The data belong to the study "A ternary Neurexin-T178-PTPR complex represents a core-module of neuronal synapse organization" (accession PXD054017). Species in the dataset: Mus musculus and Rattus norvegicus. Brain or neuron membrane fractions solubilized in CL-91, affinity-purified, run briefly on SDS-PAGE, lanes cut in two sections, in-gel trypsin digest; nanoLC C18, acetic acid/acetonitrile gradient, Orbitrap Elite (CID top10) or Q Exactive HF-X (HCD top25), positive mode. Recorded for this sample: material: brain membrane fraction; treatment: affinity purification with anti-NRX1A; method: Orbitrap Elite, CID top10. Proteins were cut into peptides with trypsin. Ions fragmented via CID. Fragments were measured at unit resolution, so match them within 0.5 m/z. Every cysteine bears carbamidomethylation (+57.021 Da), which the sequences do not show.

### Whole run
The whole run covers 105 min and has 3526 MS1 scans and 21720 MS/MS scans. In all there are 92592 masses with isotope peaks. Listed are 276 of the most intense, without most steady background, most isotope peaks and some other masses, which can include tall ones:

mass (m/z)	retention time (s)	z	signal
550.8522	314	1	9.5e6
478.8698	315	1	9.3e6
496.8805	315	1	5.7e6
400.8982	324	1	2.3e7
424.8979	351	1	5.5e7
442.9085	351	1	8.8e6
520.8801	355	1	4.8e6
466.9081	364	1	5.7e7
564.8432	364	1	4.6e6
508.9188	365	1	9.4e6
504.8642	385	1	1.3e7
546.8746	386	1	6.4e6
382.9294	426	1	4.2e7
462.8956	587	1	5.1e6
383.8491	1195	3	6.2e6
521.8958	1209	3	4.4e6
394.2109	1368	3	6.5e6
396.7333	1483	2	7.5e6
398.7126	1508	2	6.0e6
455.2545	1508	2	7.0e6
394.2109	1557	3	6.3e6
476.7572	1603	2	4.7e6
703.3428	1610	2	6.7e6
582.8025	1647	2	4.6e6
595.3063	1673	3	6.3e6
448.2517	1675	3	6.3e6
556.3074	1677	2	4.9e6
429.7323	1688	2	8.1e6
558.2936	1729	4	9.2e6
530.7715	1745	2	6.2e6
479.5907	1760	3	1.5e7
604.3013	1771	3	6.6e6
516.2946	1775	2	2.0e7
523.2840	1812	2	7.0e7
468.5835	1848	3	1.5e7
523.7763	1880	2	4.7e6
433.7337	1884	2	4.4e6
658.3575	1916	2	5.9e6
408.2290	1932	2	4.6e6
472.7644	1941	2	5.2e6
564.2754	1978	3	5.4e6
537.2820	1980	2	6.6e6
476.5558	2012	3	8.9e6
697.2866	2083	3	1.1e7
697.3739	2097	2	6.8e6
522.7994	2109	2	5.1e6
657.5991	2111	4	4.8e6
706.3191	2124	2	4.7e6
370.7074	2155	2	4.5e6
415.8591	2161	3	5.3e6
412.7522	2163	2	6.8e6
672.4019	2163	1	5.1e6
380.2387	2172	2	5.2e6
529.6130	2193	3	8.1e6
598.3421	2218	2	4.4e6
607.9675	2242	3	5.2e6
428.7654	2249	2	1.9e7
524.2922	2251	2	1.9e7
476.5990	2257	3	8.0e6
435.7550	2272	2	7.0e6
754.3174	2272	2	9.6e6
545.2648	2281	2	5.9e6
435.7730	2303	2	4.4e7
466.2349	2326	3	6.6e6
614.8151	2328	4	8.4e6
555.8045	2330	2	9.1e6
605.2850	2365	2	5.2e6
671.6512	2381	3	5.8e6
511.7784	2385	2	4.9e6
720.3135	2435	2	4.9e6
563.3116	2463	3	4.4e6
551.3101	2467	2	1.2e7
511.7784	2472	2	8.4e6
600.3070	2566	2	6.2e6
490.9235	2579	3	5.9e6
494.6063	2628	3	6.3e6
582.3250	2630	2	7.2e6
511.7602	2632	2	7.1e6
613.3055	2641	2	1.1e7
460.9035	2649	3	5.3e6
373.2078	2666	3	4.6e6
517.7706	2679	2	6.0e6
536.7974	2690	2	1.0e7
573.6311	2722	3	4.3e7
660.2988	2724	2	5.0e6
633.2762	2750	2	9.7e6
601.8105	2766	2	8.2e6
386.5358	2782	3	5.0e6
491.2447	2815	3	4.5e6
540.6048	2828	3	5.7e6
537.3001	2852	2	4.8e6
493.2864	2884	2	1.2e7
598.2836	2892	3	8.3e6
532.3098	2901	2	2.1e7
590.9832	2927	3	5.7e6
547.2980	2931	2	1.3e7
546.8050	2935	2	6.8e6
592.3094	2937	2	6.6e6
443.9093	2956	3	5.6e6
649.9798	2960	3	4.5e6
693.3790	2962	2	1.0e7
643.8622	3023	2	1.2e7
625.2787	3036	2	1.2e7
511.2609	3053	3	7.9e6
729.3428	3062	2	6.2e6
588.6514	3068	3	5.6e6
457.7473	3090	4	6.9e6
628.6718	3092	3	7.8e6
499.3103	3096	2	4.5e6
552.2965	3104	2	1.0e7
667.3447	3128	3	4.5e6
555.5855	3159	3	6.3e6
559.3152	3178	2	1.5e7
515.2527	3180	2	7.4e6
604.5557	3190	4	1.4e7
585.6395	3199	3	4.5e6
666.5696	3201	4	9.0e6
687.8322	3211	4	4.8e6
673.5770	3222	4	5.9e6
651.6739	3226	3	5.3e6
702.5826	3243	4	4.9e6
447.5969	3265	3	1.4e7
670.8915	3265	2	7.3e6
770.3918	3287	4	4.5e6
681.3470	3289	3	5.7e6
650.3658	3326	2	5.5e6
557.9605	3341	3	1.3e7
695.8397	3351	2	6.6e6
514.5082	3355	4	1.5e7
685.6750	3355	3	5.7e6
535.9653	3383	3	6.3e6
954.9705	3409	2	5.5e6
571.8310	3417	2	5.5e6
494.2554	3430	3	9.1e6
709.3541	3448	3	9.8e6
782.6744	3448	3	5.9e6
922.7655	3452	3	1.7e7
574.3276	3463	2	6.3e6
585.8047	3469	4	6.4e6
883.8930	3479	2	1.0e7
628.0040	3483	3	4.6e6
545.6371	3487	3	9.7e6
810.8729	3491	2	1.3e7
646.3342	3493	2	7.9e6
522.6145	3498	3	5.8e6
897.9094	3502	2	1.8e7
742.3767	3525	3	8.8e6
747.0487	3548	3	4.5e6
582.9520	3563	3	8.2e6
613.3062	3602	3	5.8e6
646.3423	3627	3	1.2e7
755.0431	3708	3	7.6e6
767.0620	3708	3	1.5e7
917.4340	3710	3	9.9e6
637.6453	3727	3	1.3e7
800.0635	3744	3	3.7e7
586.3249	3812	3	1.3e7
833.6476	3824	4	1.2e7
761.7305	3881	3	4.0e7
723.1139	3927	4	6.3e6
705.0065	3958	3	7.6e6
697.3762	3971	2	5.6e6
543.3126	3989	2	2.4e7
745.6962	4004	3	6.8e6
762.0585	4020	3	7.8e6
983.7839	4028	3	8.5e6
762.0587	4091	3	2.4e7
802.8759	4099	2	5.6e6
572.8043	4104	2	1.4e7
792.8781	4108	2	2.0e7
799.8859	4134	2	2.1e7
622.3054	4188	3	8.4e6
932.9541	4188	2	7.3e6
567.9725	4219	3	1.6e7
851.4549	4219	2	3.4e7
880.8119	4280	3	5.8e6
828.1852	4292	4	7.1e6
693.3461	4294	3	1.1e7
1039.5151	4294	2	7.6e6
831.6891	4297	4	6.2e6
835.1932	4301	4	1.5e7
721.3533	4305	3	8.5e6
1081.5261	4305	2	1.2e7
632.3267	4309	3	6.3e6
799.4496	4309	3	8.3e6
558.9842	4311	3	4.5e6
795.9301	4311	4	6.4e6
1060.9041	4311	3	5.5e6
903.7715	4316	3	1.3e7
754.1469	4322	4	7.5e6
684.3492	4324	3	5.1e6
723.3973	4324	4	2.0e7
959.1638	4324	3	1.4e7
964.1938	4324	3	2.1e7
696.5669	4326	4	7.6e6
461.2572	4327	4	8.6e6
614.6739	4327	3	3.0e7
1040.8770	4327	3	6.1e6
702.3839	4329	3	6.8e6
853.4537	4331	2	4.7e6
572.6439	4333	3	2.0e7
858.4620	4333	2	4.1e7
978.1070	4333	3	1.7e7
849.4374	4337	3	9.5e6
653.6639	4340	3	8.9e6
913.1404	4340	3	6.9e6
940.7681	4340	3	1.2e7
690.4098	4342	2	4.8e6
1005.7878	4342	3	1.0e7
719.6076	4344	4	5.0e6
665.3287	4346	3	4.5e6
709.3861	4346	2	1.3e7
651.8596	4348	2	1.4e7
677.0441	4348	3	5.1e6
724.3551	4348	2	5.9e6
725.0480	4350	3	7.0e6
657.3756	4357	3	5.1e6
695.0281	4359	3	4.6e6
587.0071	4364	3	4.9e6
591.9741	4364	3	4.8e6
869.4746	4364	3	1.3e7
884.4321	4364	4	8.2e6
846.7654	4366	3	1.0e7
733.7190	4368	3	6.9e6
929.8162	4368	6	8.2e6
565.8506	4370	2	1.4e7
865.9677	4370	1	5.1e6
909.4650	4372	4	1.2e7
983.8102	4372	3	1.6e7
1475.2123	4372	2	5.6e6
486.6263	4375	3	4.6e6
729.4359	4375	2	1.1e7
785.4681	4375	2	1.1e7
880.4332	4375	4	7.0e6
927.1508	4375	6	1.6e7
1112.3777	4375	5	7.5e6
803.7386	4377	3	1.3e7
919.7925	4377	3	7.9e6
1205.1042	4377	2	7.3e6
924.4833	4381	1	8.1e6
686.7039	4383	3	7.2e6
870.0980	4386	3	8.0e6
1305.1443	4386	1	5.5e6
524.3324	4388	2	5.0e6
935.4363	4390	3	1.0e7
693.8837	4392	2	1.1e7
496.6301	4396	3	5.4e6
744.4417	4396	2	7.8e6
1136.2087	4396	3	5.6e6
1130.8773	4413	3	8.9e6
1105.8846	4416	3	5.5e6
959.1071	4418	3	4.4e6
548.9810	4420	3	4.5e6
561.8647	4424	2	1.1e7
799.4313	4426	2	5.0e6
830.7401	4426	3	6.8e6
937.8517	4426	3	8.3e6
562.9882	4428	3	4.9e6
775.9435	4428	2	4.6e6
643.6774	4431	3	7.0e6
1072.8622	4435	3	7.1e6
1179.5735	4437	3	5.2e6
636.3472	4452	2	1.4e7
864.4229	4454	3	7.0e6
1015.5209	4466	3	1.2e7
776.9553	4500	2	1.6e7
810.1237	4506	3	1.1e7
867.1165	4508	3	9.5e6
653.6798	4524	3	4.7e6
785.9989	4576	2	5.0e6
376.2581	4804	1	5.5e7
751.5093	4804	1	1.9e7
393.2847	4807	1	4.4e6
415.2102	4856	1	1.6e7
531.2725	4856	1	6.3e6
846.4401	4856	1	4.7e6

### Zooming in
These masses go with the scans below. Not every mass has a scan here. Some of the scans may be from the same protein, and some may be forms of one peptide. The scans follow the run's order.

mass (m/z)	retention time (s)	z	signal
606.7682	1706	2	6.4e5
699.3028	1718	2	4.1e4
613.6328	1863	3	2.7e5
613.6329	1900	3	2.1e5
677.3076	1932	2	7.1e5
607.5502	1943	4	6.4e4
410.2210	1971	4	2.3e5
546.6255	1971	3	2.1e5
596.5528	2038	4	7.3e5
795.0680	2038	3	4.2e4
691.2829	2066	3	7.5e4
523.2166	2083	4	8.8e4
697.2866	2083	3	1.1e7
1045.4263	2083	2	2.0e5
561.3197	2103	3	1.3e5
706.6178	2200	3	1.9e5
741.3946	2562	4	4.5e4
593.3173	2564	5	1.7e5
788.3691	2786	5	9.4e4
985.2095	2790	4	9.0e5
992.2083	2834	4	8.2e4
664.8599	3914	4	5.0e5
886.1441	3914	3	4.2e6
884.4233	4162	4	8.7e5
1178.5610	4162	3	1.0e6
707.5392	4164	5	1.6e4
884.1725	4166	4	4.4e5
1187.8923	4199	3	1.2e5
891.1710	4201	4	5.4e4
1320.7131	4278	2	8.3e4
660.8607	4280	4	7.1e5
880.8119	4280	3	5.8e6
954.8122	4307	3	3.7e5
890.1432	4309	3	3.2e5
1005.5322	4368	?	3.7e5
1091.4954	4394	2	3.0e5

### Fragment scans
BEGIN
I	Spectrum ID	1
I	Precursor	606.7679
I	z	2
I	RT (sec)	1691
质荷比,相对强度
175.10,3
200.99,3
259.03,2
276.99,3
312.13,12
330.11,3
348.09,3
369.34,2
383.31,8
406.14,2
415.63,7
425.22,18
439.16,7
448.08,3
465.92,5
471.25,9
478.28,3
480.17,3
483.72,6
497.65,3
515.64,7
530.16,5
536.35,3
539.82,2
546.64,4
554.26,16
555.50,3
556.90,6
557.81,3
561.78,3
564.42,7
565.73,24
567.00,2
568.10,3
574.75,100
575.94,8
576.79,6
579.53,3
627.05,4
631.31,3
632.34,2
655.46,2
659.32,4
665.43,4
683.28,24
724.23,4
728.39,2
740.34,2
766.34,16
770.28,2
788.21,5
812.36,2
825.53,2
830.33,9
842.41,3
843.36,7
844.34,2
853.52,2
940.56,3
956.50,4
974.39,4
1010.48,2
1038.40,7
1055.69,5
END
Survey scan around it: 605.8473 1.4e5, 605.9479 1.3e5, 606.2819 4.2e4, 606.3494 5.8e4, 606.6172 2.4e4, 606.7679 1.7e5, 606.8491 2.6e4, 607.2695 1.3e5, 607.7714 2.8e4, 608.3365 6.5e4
Hits:
1. [Gln->pyro-Glu]-QAAEM[Oxidation]EELHR [0.99]
From: Protein bassoon (Bsn, O88737) (or a close relative)
Peak identities: y5 683.28, y3 425.22, y4 554.26, y2 312.13, y6 830.33, y7-H2O^2+ 471.25, b4 383.31, b9 1038.40, y6^2+ 415.63, b5 530.16, b7 788.21, b6 659.32, y1 175.10, y4-H2O 536.35, y7^2+ 480.17, b7-H2O 770.28, y6-H2O 812.36

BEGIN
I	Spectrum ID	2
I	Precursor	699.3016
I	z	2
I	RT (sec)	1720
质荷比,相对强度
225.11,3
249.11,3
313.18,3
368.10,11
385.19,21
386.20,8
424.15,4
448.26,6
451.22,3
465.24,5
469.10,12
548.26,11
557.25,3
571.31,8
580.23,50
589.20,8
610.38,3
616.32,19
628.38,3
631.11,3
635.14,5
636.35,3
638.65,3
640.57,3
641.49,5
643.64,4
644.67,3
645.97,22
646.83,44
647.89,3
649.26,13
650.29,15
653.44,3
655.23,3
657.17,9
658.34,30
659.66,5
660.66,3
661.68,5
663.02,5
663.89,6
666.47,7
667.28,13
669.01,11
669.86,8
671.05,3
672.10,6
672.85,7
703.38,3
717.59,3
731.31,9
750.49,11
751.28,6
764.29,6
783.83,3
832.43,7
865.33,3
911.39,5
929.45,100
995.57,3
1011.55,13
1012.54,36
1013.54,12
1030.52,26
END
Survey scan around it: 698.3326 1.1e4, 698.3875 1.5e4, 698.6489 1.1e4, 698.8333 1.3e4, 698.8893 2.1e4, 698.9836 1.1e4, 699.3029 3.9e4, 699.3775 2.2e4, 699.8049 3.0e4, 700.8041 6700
Hits:
1. GYM[Oxidation]TPTS[Formyl]PAGSER [0.90]
From: Protein bassoon (Bsn, O88737)
Peak identities: y9 929.45, y11-H2O^2+ 580.23, y10 1030.52, y6 616.32, b6 667.28, b6-H2O 649.26, b4 469.10, b5-H2O 548.26, b3 368.10, y7 731.31, y11^2+ 589.20, y8 832.43, y4 448.26, b7-H2O 764.29, y9^2+ 465.24, y9-H2O 911.39, b4-H2O 451.22

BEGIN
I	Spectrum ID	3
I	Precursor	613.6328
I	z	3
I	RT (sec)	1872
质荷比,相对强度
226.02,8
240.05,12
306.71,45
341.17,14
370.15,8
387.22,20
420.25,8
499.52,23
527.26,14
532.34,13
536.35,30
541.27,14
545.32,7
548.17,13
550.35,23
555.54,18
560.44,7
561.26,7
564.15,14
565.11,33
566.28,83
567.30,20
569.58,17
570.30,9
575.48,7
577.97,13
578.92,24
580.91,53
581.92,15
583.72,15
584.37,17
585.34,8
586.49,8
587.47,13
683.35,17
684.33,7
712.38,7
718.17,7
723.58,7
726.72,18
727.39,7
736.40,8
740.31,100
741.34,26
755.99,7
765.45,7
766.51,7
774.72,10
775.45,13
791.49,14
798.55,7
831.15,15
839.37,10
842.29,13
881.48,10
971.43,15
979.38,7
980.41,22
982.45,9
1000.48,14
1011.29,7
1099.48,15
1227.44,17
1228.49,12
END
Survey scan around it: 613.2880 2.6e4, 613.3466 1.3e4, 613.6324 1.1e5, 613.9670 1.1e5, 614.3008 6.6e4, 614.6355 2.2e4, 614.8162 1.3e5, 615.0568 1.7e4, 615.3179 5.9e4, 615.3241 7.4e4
Hits:
1. EKPLSGGDSEVGAPQPS[Formyl]R [0.85]
From: Protein bassoon (Bsn, O88737)
Peak identities: y7 740.31, b6^2+ or y5^2+ 306.71, y7 isotope 741.34, b12^2+ 578.92, b11^2+ 550.35, y3 387.22, b15^2+ 726.72, y12 or b13 1227.44, y6 683.35, b11 1099.48, a5 527.26, b11-H2O^2+ 541.27, y16^2+ 791.49, b10 1000.48, b16^2+ 775.45, b2-H2O 240.05, y8 839.37, b10-H2O 982.45, y8^2+ 420.25, y3-NH3 370.15, y6 isotope 684.33

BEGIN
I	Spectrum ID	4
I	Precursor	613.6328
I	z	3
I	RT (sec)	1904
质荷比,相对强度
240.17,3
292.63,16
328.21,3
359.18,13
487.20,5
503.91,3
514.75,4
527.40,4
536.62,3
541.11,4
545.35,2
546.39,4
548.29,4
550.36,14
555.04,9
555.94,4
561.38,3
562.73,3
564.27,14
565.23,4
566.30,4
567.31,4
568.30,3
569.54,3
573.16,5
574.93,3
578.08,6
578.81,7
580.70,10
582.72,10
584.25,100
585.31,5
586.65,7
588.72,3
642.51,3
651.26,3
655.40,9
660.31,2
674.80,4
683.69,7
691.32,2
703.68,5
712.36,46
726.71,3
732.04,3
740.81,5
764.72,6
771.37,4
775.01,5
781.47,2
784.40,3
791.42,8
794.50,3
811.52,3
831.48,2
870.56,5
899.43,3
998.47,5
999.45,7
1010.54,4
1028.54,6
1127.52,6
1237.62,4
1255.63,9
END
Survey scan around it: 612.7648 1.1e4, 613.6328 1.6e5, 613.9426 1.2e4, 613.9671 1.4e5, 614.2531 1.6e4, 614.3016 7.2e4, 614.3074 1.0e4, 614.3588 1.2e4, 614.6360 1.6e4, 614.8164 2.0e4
Hits:
1. EKPLSGGDS[Formyl]EVGAPQPSR [0.85]
From: Protein bassoon (Bsn, O88737)
Peak identities: y5 584.25, y7 712.36, y5^2+ 292.63, b11^2+ 564.27, y3 359.18, y6 655.40, b5 or b11-H2O^2+ 555.04, b13 1255.63, y16^2+ 791.42, b11 1127.52, b10 1028.54, y5 isotope 585.31, y4 487.20, b15^2+ 740.81, b10^2+ 514.75, y5-NH3 567.31, b2-H2O 240.17, y8 811.52, b9 899.43, b8 784.40

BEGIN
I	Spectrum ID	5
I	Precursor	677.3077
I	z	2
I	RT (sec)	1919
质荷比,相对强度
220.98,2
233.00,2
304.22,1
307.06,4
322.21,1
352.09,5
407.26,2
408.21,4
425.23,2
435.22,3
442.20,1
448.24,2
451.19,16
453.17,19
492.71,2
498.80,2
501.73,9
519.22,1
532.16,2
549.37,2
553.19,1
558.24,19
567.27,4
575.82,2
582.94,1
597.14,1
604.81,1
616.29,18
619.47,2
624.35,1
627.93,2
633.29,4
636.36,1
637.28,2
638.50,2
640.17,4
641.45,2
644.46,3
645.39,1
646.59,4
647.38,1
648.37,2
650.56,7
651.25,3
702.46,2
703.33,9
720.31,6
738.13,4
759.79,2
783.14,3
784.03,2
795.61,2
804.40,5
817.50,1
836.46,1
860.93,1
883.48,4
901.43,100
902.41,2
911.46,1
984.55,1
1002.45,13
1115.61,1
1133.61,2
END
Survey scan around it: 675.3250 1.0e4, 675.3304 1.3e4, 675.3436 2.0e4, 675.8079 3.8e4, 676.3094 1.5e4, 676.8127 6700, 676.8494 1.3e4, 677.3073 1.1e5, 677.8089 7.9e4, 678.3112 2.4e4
Hits:
1. GYMTPTSPAGSER [0.99]
From: Protein bassoon (Bsn, O88737)
Peak identities: y9 901.43, b4 453.17, y11-H2O^2+ 558.24, y6 616.29, y9^2+ 451.19, y10 1002.45, y7 703.33, y10^2+ 501.73, b7-H2O 720.31, b3 352.09, y8 804.40, y9-H2O 883.48, y11^2+ 567.27, b6-H2O 633.29, b4-H2O 435.22, b6 651.25, a4 425.23, y10-H2O^2+ 492.71, y9 isotope 902.41

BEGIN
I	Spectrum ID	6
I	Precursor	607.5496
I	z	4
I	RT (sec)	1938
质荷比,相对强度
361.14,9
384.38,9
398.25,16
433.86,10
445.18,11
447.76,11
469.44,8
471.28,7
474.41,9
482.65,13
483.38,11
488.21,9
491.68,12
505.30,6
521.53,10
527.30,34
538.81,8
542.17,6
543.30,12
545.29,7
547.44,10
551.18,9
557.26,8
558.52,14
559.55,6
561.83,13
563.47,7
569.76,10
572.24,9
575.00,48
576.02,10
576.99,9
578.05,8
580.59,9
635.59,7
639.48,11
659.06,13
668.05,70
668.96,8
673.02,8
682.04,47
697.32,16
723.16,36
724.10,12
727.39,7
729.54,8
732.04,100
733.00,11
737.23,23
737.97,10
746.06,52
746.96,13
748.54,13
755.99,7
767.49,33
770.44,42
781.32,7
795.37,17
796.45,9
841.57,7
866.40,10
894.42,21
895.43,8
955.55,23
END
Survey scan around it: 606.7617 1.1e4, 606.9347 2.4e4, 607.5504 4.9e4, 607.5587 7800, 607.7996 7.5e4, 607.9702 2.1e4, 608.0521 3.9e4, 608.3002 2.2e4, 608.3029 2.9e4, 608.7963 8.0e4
Hits:
1. SPGPPS[Formyl]PM[Oxidation]VAQGTQTPHRPSTPR [0.25]
2. [Formyl]-SPGPPSPM[Oxidation]VAQGTQTPHRPSTPR [0.25]
3. S[Formyl]PGPPSPM[Oxidation]VAQGTQTPHRPSTPR [0.25]
From: Protein bassoon (Bsn, O88737), if the peptide is right
Peak identities, taking the likeliest candidate: y13^2+ 732.04, y12^2+ 668.05, y14^2+ 767.49, b9 894.42, b8 795.37, y11^2+ 639.48, b11^2+ 547.44, b8 isotope 796.45, b6 551.18, b9 isotope 895.43, y20^3+ 729.54, y5 557.26, y15^3+ 545.29

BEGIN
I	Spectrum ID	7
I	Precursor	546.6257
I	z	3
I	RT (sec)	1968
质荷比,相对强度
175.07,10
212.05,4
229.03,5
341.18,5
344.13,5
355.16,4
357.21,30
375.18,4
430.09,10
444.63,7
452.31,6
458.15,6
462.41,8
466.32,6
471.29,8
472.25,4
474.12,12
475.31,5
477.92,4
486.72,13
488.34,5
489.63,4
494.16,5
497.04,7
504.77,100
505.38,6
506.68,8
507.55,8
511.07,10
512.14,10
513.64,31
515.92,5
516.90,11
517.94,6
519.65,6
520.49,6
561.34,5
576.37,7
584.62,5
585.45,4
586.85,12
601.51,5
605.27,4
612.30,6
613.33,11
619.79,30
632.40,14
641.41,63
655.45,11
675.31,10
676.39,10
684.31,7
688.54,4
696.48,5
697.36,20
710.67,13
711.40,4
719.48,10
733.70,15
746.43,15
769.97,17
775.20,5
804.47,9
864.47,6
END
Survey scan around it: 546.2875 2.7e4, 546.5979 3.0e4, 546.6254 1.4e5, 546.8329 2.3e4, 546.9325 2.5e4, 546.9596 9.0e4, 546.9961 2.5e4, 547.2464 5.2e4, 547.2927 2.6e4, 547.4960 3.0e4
Hits:
1. VTQHFAKEPQDPLK [0.99]
From: Protein bassoon (Bsn, O88737)
Peak identities: y9-NH3^2+ or y9-H2O^2+ 504.77, b11^2+ 641.41, y9^2+ or y13^3+ 513.64, y3 357.21, y6 697.36, y13^2+ 769.97, b13^2+ 746.43, b11-H2O^2+ 632.40, y10^2+ 586.85, b5 613.33, y11^2+ 655.45, y12^2+ 719.48, b8^2+ 471.29, b6 684.31, b4 466.32, y8^2+ 477.92

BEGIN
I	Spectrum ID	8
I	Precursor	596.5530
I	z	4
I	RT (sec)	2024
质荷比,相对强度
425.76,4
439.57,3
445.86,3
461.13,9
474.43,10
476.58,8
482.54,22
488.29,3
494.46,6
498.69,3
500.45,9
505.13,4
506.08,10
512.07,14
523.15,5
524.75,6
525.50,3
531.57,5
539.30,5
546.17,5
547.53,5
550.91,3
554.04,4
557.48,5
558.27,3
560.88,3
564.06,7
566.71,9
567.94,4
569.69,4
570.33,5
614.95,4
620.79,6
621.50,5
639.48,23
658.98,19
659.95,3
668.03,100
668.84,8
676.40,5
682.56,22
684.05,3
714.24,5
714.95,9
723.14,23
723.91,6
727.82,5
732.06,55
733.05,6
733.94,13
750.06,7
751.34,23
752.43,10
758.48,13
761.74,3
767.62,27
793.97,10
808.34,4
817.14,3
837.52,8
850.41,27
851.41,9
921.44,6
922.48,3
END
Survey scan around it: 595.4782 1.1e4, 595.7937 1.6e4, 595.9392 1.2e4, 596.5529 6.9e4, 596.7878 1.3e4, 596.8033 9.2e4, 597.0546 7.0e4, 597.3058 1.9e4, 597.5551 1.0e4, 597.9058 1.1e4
Hits:
1. SPGPPSPMVAQGTQTPHRPSTPR [0.99]
From: Protein bassoon (Bsn, O88737)
Peak identities: y12^2+ 668.03, y13^2+ 732.06, y14^2+ or b16^2+ 767.62, y7 or b9 850.41, y11^2+ 639.48, b8 751.34, y19^3+ 682.56, b16-H2O^2+ or y14-H2O^2+ 758.48, y21^3+ 733.94, y8^2+ 474.43, b8 isotope 752.43, y20^3+ 714.95, b10 921.44, b6 523.15, b10 isotope 922.48

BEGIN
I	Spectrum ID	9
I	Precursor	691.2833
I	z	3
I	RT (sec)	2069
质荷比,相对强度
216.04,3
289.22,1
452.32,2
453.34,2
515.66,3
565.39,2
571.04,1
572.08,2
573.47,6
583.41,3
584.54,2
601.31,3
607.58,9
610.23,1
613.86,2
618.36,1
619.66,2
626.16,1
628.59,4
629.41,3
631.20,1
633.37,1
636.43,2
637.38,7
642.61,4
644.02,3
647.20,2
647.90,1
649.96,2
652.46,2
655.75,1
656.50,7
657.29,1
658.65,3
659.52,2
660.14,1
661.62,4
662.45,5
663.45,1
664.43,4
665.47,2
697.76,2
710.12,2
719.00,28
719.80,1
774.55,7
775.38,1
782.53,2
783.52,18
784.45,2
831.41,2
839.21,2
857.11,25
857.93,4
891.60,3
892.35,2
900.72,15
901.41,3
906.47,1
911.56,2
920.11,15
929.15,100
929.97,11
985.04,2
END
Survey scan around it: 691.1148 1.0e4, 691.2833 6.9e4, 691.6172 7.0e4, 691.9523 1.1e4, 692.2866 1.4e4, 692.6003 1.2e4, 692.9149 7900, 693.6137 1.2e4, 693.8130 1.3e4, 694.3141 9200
Hits:
1. SQGSFEYQDT[Dehydrated]QDHDYGGR [0.55]
2. SQGSFEYQD[Dehydrated]TQDHDYGGR [0.20]
3. SQGSFEYQDTQDHD[Dehydrated]YGGR [0.05]
4. SQGSFEYQDTQD[Dehydrated]HDYGGR [0.05]
From: Protein bassoon (Bsn, O88737)
Peak identities, taking the likeliest candidate: y16^2+ 929.15, y12^2+ 719.00, y14^2+ 857.11, y13^2+ 783.52, y15^2+ 900.72, y16-H2O^2+ 920.11, y11^2+ 637.38, y10^2+ 573.47, y9^2+ 515.66, b2 216.04, b6 636.43

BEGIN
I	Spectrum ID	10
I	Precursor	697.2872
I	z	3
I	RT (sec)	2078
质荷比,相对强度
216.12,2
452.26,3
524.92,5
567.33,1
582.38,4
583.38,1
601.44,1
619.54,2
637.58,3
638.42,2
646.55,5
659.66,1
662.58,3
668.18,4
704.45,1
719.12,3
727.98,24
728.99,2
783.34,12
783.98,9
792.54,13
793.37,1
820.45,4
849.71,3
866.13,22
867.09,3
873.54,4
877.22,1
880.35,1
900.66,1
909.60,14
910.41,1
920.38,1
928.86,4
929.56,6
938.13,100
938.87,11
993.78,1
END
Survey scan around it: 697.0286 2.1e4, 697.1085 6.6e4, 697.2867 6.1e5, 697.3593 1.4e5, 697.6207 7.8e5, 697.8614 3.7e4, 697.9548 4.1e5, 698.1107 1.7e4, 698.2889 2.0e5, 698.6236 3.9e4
Hits:
1. SQGSFEYQDTQDHDYGGR [0.99]
From: Protein bassoon (Bsn, O88737)
Peak identities: y16^2+ 938.13, y12^2+ 727.98, y14^2+ 866.13, y15^2+ 909.60, y13^2+ 792.54, y13-H2O^2+ 783.34, y11^2+ 646.55, y9^2+ 524.92, y16-H2O^2+ 928.86, y10^2+ 582.38, y4 452.26

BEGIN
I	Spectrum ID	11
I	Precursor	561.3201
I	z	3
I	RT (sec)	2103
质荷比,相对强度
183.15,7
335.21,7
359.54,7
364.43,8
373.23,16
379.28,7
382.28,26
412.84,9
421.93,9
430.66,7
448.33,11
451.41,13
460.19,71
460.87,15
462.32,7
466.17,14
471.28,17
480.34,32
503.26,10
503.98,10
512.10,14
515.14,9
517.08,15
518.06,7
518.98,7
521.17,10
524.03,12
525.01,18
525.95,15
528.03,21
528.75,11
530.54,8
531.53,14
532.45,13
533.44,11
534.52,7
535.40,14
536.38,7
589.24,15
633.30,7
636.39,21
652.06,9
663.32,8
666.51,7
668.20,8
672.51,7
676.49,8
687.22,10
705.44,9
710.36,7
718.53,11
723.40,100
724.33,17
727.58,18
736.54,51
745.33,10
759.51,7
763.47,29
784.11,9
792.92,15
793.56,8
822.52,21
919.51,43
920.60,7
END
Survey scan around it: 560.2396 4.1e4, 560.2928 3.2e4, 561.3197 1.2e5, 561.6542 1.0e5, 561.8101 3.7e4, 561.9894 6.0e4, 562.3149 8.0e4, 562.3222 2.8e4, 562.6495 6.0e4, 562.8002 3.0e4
Hits:
1. PLKLHSSPVSSTLTSK [0.99]
From: Protein bassoon (Bsn, O88737)
Peak identities: y7 723.40, y9^2+ 460.19, y14^2+ 736.54, y9 919.51, b9^2+ 480.34, b7 763.47, b7^2+ 382.28, y6 636.39, y8 822.52, y14-H2O^2+ 727.58, y7 isotope 724.33, b9-H2O^2+ 471.28, y15^2+ 792.92, y9-H2O^2+ 451.41, b10^2+ 524.03, y4 448.33, y10^2+ 503.98, y7-H2O 705.44, b8-H2O^2+ 421.93, y15-H2O^2+ 784.11, y13-H2O^2+ 663.32, b6 676.49, y13^2+ 672.51, b15-H2O^2+ 759.51, y3 335.21, y9 isotope 920.60, a2 183.15

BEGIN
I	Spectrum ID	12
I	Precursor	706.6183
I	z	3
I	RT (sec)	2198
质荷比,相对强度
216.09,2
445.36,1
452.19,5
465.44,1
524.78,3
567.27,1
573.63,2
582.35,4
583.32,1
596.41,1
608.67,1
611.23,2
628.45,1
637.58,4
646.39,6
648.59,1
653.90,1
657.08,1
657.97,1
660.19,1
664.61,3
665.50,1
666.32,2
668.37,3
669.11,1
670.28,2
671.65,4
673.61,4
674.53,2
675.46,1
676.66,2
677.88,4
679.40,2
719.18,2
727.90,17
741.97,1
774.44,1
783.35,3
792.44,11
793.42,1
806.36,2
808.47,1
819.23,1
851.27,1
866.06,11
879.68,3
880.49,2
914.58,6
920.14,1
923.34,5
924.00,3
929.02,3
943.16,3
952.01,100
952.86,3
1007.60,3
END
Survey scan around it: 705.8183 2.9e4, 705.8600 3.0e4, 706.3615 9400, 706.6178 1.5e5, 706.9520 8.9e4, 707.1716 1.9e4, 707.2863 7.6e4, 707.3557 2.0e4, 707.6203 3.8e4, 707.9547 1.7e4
Against scan 10, the neutral mass is about 27.99 Da heavier. Shared peaks include that scan's y4, y9^2+, y10^2+, y12^2+, y13^2+ and y14^2+. Moved by the same mass, divided by the ion's charge: scan 10's y15^2+ to 923.34, y16^2+ to 952.01.
Hits:
1. SQGS[Formyl]FEYQDTQDHDYGGR [0.85]
From: Protein bassoon (Bsn, O88737)
Peak identities: y16^2+ 952.01, y12^2+ 727.90, y13^2+ 792.44, y14^2+ 866.06, y15^2+ 923.34, y4 452.19, y17^3+ 677.88, y10^2+ 582.35, y13-H2O^2+ 783.35, y9^2+ 524.78

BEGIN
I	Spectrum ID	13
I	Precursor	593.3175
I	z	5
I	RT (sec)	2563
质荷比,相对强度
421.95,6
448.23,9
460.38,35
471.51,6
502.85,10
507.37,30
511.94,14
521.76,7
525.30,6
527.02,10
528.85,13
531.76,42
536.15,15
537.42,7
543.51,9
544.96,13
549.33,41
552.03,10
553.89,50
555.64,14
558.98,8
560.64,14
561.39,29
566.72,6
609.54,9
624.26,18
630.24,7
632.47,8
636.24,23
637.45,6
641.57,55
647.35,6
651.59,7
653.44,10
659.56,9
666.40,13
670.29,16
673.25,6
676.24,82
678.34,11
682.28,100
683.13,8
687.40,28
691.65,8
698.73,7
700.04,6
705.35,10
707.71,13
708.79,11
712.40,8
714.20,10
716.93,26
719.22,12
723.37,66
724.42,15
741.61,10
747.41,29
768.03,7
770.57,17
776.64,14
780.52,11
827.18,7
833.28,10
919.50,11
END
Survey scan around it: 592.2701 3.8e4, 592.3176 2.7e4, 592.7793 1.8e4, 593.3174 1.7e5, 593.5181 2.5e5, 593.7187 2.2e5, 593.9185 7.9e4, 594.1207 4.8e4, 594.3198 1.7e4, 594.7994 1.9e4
Relative to scan 11, this peptide measures about 1280.61 Da heavier. Shared peaks include that scan's y4, y6, y7, y9 and y9^2+.
Hits:
1. VTQHFAKEPQDPLKLHSSPVSSTLTSK [0.90]
From: Protein bassoon (Bsn, O88737)
Peak identities: b18^3+ 682.28, y7 723.37, b11^2+ 641.57, y5 549.33, y9^2+ 460.38, y6 636.24, y7 isotope 724.42, b6-H2O 666.40, y9 919.50, y7-H2O 705.35, y4 448.23

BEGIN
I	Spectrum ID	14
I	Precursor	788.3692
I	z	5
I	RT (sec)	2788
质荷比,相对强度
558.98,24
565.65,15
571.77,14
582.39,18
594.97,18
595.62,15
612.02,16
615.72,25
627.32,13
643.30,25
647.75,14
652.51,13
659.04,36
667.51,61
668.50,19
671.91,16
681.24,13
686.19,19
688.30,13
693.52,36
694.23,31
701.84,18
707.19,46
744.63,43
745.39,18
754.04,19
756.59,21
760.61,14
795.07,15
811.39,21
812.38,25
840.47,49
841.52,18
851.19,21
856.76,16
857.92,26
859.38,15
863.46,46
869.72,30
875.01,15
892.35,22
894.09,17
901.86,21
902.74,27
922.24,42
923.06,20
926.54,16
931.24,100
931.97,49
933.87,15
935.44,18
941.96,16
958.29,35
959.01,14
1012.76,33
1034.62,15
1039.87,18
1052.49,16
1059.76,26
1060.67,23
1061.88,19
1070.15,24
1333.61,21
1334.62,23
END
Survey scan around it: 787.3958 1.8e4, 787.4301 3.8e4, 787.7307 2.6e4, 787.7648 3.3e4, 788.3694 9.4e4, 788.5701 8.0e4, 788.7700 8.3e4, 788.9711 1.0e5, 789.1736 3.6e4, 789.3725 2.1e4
Hits:
1. SPSTSSTIHSYGQPPTTANYGSQTEELPHAPSGPPGSGR [0.90]
From: Protein bassoon (Bsn, O88737)
Peak identities: y19^2+ 931.24, b13^2+ 667.51, y15^2+ 744.63, b19^2+ 958.29, y20^2+ 1012.76, y12^2+ 558.98, b13 1333.61, y9 811.39, b20^2+ 1039.87, y16^2+ 795.07, y7 627.32

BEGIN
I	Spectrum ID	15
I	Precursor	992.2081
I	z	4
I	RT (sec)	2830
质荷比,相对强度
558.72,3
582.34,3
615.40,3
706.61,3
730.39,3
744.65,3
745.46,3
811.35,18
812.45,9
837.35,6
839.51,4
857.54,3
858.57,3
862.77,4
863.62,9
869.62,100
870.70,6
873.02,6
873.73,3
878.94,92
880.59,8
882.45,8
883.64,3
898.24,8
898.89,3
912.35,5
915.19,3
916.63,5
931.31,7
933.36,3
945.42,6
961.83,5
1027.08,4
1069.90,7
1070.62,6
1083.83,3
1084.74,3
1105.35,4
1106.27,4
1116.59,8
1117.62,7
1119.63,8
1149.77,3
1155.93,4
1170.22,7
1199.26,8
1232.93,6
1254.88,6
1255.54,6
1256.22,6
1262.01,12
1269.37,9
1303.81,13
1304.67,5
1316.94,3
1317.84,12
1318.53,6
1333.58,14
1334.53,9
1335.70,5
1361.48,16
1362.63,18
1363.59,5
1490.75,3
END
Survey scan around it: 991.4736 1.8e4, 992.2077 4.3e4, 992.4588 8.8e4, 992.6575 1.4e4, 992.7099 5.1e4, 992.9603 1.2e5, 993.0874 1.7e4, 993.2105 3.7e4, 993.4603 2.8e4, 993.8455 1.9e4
Hits: unidentified

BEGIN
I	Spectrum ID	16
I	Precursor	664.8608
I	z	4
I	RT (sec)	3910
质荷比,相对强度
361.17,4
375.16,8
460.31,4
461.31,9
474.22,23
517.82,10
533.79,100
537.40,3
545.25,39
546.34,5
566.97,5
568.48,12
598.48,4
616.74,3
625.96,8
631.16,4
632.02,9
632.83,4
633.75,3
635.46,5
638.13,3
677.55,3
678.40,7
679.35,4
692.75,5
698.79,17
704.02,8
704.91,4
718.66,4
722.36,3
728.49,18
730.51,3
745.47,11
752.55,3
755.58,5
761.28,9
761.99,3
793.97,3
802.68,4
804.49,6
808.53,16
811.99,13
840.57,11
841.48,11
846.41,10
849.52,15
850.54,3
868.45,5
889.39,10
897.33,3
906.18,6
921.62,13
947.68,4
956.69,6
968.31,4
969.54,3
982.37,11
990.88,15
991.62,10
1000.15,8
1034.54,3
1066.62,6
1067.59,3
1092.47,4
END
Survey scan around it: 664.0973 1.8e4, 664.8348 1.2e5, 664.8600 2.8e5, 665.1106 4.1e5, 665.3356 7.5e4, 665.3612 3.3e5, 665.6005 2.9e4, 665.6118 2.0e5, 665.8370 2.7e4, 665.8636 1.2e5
Hits:
1. TAVKPTPIILTDQGM[Oxidation]DLTSLAVEAR [0.99]
From: Protein bassoon (Bsn, O88737)
Peak identities: y5 545.25, y4 474.22, b8 808.53, b19-H2O^2+ 990.88, b16^2+ 849.52, y15^2+ 811.99, b9 921.62, b11^2+ 568.48, b16-H2O^2+ 840.57, y7 745.47, b10^2+ 517.82, y8 846.41, b9^2+ 461.31, y14^2+ 761.28, b19^2+ 1000.15, y3 375.16, b12^2+ 625.96, y5 isotope 546.34, y16^2+ 868.45, b10 1034.54

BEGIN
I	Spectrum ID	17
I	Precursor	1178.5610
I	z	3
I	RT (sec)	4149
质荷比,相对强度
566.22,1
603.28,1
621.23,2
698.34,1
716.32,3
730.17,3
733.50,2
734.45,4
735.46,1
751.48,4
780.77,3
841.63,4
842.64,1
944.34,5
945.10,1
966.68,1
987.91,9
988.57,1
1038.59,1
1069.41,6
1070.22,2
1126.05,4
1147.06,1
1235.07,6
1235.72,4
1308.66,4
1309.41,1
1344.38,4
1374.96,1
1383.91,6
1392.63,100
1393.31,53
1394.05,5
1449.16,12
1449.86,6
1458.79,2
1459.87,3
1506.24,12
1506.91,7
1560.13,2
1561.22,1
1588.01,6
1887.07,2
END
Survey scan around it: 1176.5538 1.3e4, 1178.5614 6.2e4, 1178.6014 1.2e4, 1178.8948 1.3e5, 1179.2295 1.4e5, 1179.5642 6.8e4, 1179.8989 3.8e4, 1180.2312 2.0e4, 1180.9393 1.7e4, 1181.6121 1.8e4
Hits:
1. SGSEYNLPAFMSLYSPTETPSGSSTTPSSGRPLK [0.90]
From: Protein bassoon (Bsn, O88737)
Peak identities: y27^2+ 1392.63, y28^2+ 1449.16, y29^2+ 1506.24, b18^2+ or y20^2+ 987.91, y24^2+ 1235.07, y21^2+ 1069.41, y19^2+ 944.34, b7-NH3 734.45, b7 751.48, y22^2+ 1126.05, y8 841.63, y15^2+ 730.17, b7-H2O 733.50, b6-NH3 621.23, y15 1458.79, y8 isotope 842.64, b7-NH3 isotope 735.46

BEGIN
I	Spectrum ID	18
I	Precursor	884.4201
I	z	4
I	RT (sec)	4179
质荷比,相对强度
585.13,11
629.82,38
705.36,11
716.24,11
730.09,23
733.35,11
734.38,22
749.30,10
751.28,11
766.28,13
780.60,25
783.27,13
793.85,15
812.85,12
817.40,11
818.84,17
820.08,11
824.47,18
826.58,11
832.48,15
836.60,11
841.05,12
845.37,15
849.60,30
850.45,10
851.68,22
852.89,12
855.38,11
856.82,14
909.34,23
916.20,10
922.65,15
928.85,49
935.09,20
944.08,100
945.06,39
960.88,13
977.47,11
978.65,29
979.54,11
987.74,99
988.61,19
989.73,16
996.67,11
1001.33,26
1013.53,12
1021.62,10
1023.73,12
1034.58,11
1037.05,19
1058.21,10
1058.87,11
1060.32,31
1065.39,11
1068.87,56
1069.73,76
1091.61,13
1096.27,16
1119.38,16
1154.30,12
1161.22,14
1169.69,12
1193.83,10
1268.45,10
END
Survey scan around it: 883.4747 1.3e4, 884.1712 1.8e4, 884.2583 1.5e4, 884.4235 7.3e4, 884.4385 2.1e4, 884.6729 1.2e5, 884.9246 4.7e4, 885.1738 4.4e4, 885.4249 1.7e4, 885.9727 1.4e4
Hits:
1. SGSEYNLPAFMSLYSPTETPSGSSTTPSSGRPLK as its M+1 isotope [0.20]
2. SGSEYN[Deamidated]LPAFMSLYSPTETPSGSSTTPSSGRPLK [0.05]
From: Protein bassoon (Bsn, O88737), if the peptide is right
Peak identities, taking the likeliest candidate: y19^2+ 944.08, y20^2+ 987.74, y21^2+ 1068.87, y27^3+ 928.85, y19^3+ 629.82, b7-H2O 733.35, b7 751.28

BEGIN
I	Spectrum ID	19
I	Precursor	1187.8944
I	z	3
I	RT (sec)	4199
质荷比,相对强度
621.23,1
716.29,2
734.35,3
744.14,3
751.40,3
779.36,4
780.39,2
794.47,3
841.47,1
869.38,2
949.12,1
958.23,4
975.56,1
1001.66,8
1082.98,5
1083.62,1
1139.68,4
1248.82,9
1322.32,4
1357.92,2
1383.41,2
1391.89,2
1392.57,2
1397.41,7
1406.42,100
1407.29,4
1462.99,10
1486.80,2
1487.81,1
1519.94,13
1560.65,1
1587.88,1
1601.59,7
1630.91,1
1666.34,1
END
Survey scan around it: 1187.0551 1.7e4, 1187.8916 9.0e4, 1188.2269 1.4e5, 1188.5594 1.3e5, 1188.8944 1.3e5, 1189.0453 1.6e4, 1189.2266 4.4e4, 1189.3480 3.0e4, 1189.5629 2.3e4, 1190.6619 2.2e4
Hits:
1. SGSEYNLPAFMSLYSPTETPSGSSTTPS[Formyl]SGRPLK [0.05]
2. SGSEYNLPAFMSLYSPTETPSGSSTTPSS[Formyl]GRPLK [0.05]
3. SGSEYNLPAFMSLYSPTETPSGS[Formyl]STTPSSGRPLK [0.05]
4. SGSEYNLPAFMSLYSPTETPSGSS[Formyl]TTPSSGRPLK [0.05]
From: Protein bassoon (Bsn, O88737), if the peptide is right
Peak identities, taking the likeliest candidate: y27^2+ 1406.42, y29^2+ 1519.94, y28^2+ 1462.99, y24^2+ 1248.82, y20^2+ 1001.66, y30^2+ 1601.59, y21^2+ 1082.98, y19^2+ 958.23, y22^2+ 1139.68, y25^2+ 1322.32, b7 751.40, y15^2+ 744.14, b7-NH3 734.35, y16^2+ 794.47, y26^2+ 1357.92, y15 1486.80, y15 isotope 1487.81, b14 1560.65

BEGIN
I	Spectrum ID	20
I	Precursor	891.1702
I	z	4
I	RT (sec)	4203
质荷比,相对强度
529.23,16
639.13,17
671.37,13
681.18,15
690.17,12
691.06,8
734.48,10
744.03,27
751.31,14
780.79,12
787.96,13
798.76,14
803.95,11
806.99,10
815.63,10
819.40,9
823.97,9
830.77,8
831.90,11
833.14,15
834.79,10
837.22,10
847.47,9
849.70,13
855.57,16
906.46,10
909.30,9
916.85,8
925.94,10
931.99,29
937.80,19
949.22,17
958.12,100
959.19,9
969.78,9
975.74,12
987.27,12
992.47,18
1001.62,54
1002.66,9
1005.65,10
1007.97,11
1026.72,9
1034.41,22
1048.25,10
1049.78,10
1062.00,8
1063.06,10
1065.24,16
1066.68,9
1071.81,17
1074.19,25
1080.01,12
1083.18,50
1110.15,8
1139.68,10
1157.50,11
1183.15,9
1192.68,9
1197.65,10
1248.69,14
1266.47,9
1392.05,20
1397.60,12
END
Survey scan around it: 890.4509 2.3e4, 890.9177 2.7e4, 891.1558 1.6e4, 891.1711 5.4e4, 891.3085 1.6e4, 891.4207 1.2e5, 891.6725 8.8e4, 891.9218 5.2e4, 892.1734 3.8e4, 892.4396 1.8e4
Hits:
1. SGSEYNLPAFMSLYSPTETPSGSSTTPS[Formyl]SGRPLK [0.15]
2. SGSEYNLPAFMSLYSPTETPSGSSTTPSS[Formyl]GRPLK [0.15]
From: Protein bassoon (Bsn, O88737), if the peptide is right
Peak identities, taking the likeliest candidate: y19^2+ 958.12, y20^2+ 1001.62, y21^2+ 1083.18, y15^2+ 744.03, b7 751.31, y24^2+ 1248.69, b13 1397.60, b11 1197.65, y22^2+ 1139.68, b12-H2O 1266.47, b10 1066.68, y23^2+ 1183.15

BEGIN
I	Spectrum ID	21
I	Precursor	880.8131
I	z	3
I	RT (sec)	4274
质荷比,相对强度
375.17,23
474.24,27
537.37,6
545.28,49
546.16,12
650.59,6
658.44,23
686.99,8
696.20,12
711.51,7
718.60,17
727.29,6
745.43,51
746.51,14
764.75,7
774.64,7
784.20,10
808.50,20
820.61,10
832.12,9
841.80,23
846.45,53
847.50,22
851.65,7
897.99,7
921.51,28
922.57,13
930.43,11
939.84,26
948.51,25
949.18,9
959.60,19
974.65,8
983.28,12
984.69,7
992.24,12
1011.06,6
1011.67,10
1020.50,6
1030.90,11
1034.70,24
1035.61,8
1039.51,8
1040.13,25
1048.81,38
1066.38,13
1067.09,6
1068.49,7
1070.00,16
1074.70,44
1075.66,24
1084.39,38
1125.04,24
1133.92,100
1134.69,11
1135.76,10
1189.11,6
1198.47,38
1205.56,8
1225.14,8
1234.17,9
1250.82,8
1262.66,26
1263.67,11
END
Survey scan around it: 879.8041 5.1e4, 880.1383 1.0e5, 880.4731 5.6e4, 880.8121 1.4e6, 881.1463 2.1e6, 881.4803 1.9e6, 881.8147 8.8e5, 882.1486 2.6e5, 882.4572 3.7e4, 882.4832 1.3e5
Against scan 16, the neutral mass is about 16.00 Da lighter. Shared peaks include that scan's b8, b9, b10, y3, y4, y5, y7 and y8. Shifted by that mass, divided by the ion's charge: scan 16's b19^2+ to 992.24.
Hits:
1. TAVKPTPIILTDQGMDLTSLAVEAR [0.99]
From: Protein bassoon (Bsn, O88737)
Peak identities: b22^2+ 1133.92, y8 846.45, y7 745.43, y5 545.28, y10 1074.70, b23^2+ 1198.47, b21^2+ 1084.39, b20^2+ 1048.81, b9 921.51, y4 474.24, y12 1262.66, b18^2+ 948.51, y10 isotope 1075.66, b10 1034.70, y3 375.17, y6 658.44, y8 isotope 847.50, b8 808.50, y9 959.60, b14^2+ 718.60, y7 isotope 746.51, b9 isotope 922.57, b19-H2O^2+ 983.28, y5 isotope 546.16, b19^2+ 992.24, y13^2+ 696.20, y12 isotope 1263.67, b15^2+ 784.20, b12 1250.82, y11 1205.56, b10 isotope 1035.61, y13-H2O^2+ 686.99, y16-H2O^2+ 851.65, b17^2+ 897.99, b23-H2O^2+ 1189.11

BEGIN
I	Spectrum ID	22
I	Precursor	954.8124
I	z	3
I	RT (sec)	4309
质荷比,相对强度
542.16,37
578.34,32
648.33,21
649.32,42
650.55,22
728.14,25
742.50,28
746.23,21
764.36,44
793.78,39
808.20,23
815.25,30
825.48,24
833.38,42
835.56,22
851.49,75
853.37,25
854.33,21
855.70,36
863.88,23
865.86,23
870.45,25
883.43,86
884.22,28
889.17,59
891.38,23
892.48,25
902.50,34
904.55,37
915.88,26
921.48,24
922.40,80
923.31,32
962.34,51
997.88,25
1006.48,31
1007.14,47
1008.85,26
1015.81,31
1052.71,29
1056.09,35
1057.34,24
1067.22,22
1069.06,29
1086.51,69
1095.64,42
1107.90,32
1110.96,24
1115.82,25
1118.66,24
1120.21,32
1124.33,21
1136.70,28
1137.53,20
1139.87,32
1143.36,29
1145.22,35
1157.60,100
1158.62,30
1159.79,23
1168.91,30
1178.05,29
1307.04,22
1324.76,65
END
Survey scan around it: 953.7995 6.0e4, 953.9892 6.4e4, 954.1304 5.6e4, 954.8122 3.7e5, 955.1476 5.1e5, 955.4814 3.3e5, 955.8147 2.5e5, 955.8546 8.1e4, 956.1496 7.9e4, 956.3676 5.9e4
Hits:
1. LVWQQSSQEAPIM[Oxidation]VITLASDASSQTR [0.90]
From: Protein bassoon (Bsn, O88737)
Peak identities: b10 1157.60, y9 922.40, y8 851.49, b9 1086.51, y17^2+ 889.17, y7 764.36, y6 649.32, b20^2+ 1107.90, y9 isotope 923.31, y5 578.34, b18^2+ 1006.48, y22^2+ 1168.91, b10 isotope 1158.62, b21^2+ 1143.36, y11 1136.70, b6 742.50, y16^2+ 853.37, b15^2+ 863.88, y11 isotope 1137.53

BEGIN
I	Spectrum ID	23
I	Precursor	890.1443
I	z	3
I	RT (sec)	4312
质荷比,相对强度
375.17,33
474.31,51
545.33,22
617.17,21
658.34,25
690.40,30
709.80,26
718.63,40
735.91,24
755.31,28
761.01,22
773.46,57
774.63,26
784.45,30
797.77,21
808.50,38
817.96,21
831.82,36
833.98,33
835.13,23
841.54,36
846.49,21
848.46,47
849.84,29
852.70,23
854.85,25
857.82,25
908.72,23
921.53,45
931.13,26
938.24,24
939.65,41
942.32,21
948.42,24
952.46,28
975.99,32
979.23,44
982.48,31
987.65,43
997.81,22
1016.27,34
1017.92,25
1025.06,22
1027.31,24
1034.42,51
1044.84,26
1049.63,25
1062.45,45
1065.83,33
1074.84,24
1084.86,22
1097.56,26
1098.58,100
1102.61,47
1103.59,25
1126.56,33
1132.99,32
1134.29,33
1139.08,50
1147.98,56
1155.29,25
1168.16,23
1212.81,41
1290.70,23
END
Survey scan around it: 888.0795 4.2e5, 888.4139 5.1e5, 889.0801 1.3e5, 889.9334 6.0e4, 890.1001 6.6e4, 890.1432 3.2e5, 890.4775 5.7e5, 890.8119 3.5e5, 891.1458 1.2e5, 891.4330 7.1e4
Against scan 21, this peptide measures about 27.99 Da heavier. Shared peaks include scan 21's b8, b9, b14^2+, b18^2+, y3, y4, y5 and y6. Shifted by that mass, divided by the ion's charge: scan 21's b20^2+ to 1062.45, b21^2+ to 1098.58, b22^2+ to 1147.98, y7 to 773.46, y10 to 1102.61.
Hits:
1. TAVKPTPIILTDQGMDLTS[Formyl]LAVEAR [0.90]
From: Protein bassoon (Bsn, O88737)
Peak identities: b21^2+ 1098.58, y7 773.46, b22^2+ 1147.98, y4 474.31, y10 1102.61, b9 921.53, b20^2+ 1062.45, y9 or y18^2+ 987.65, b14^2+ 718.63, b8 808.50, b16^2+ 841.54, y3 375.17, b13^2+ 690.40, y17^2+ 931.13, y7 isotope 774.63, y10 isotope 1103.59, y6 658.34, b18^2+ 948.42, y12 1290.70, y5 545.33, y15^2+ 817.96

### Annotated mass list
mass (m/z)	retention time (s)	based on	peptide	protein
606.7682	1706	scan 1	[Gln->pyro-Glu]-QAAEM[Oxidation]EELHR	Bsn (or a close relative)
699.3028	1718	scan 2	GYM[Oxidation]TPTS[Formyl]PAGSER	Bsn
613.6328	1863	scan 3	EKPLSGGDSEVGAPQPS[Formyl]R	Bsn
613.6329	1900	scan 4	EKPLSGGDS[Formyl]EVGAPQPSR	Bsn
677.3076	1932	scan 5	GYMTPTSPAGSER	Bsn
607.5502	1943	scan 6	SPGPPS[Formyl]PM[Oxidation]VAQGTQTPHRPSTPR (only a guess)	Bsn, if the peptide is right
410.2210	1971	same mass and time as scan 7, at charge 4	VTQHFAKEPQDPLK	Bsn
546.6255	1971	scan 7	VTQHFAKEPQDPLK	Bsn
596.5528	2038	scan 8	SPGPPSPMVAQGTQTPHRPSTPR	Bsn
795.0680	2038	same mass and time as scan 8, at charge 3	SPGPPSPMVAQGTQTPHRPSTPR	Bsn
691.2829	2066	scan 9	SQGSFEYQDT[Dehydrated]QDHDYGGR (site uncertain)	Bsn
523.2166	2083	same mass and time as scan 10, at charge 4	SQGSFEYQDTQDHDYGGR	Bsn
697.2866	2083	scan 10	SQGSFEYQDTQDHDYGGR	Bsn
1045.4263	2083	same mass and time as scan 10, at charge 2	SQGSFEYQDTQDHDYGGR	Bsn
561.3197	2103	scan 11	PLKLHSSPVSSTLTSK	Bsn
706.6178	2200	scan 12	SQGS[Formyl]FEYQDTQDHDYGGR	Bsn
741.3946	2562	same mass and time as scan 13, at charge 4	VTQHFAKEPQDPLKLHSSPVSSTLTSK	Bsn
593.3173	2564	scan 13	VTQHFAKEPQDPLKLHSSPVSSTLTSK	Bsn
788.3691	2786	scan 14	SPSTSSTIHSYGQPPTTANYGSQTEELPHAPSGPPGSGR	Bsn
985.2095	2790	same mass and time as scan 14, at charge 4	SPSTSSTIHSYGQPPTTANYGSQTEELPHAPSGPPGSGR	Bsn
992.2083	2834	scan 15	no label	-
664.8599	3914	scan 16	TAVKPTPIILTDQGM[Oxidation]DLTSLAVEAR	Bsn
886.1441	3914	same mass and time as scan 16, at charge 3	TAVKPTPIILTDQGM[Oxidation]DLTSLAVEAR	Bsn
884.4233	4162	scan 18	SGSEYNLPAFMSLYSPTETPSGSSTTPSSGRPLK as its M+1 isotope (only a guess)	Bsn, if the peptide is right
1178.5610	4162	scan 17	SGSEYNLPAFMSLYSPTETPSGSSTTPSSGRPLK	Bsn
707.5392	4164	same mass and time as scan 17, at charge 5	SGSEYNLPAFMSLYSPTETPSGSSTTPSSGRPLK	Bsn
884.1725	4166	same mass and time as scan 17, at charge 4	SGSEYNLPAFMSLYSPTETPSGSSTTPSSGRPLK	Bsn
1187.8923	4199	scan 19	SGSEYNLPAFMSLYSPTETPSGSSTTPS[Formyl]SGRPLK (only a guess)	Bsn, if the peptide is right
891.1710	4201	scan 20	SGSEYNLPAFMSLYSPTETPSGSSTTPS[Formyl]SGRPLK (only a guess)	Bsn, if the peptide is right
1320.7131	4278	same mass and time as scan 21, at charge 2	TAVKPTPIILTDQGMDLTSLAVEAR	Bsn
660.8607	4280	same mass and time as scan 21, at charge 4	TAVKPTPIILTDQGMDLTSLAVEAR	Bsn
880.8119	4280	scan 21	TAVKPTPIILTDQGMDLTSLAVEAR	Bsn
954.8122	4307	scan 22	LVWQQSSQEAPIM[Oxidation]VITLASDASSQTR	Bsn
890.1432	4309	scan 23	TAVKPTPIILTDQGMDLTS[Formyl]LAVEAR	Bsn
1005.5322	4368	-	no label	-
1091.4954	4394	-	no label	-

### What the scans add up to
- Scans 1, 2, 3, 4, 5, 7, 8, 9, 10, 11, 12, 13, 14, 16, 17, 21, 22 and 23: 12 peptides of Protein bassoon (Bsn, O88737). These scans cover residues 1121-1130, 1159-1192, 1233-1250, 1353-1379, 1401-1452, 1456-1473, 1525-1573 and 1673-1697 of its 3942 residues. 1 of the peptides could also come from a close relative. Scans 6, 18, 19 and 20 may belong here too.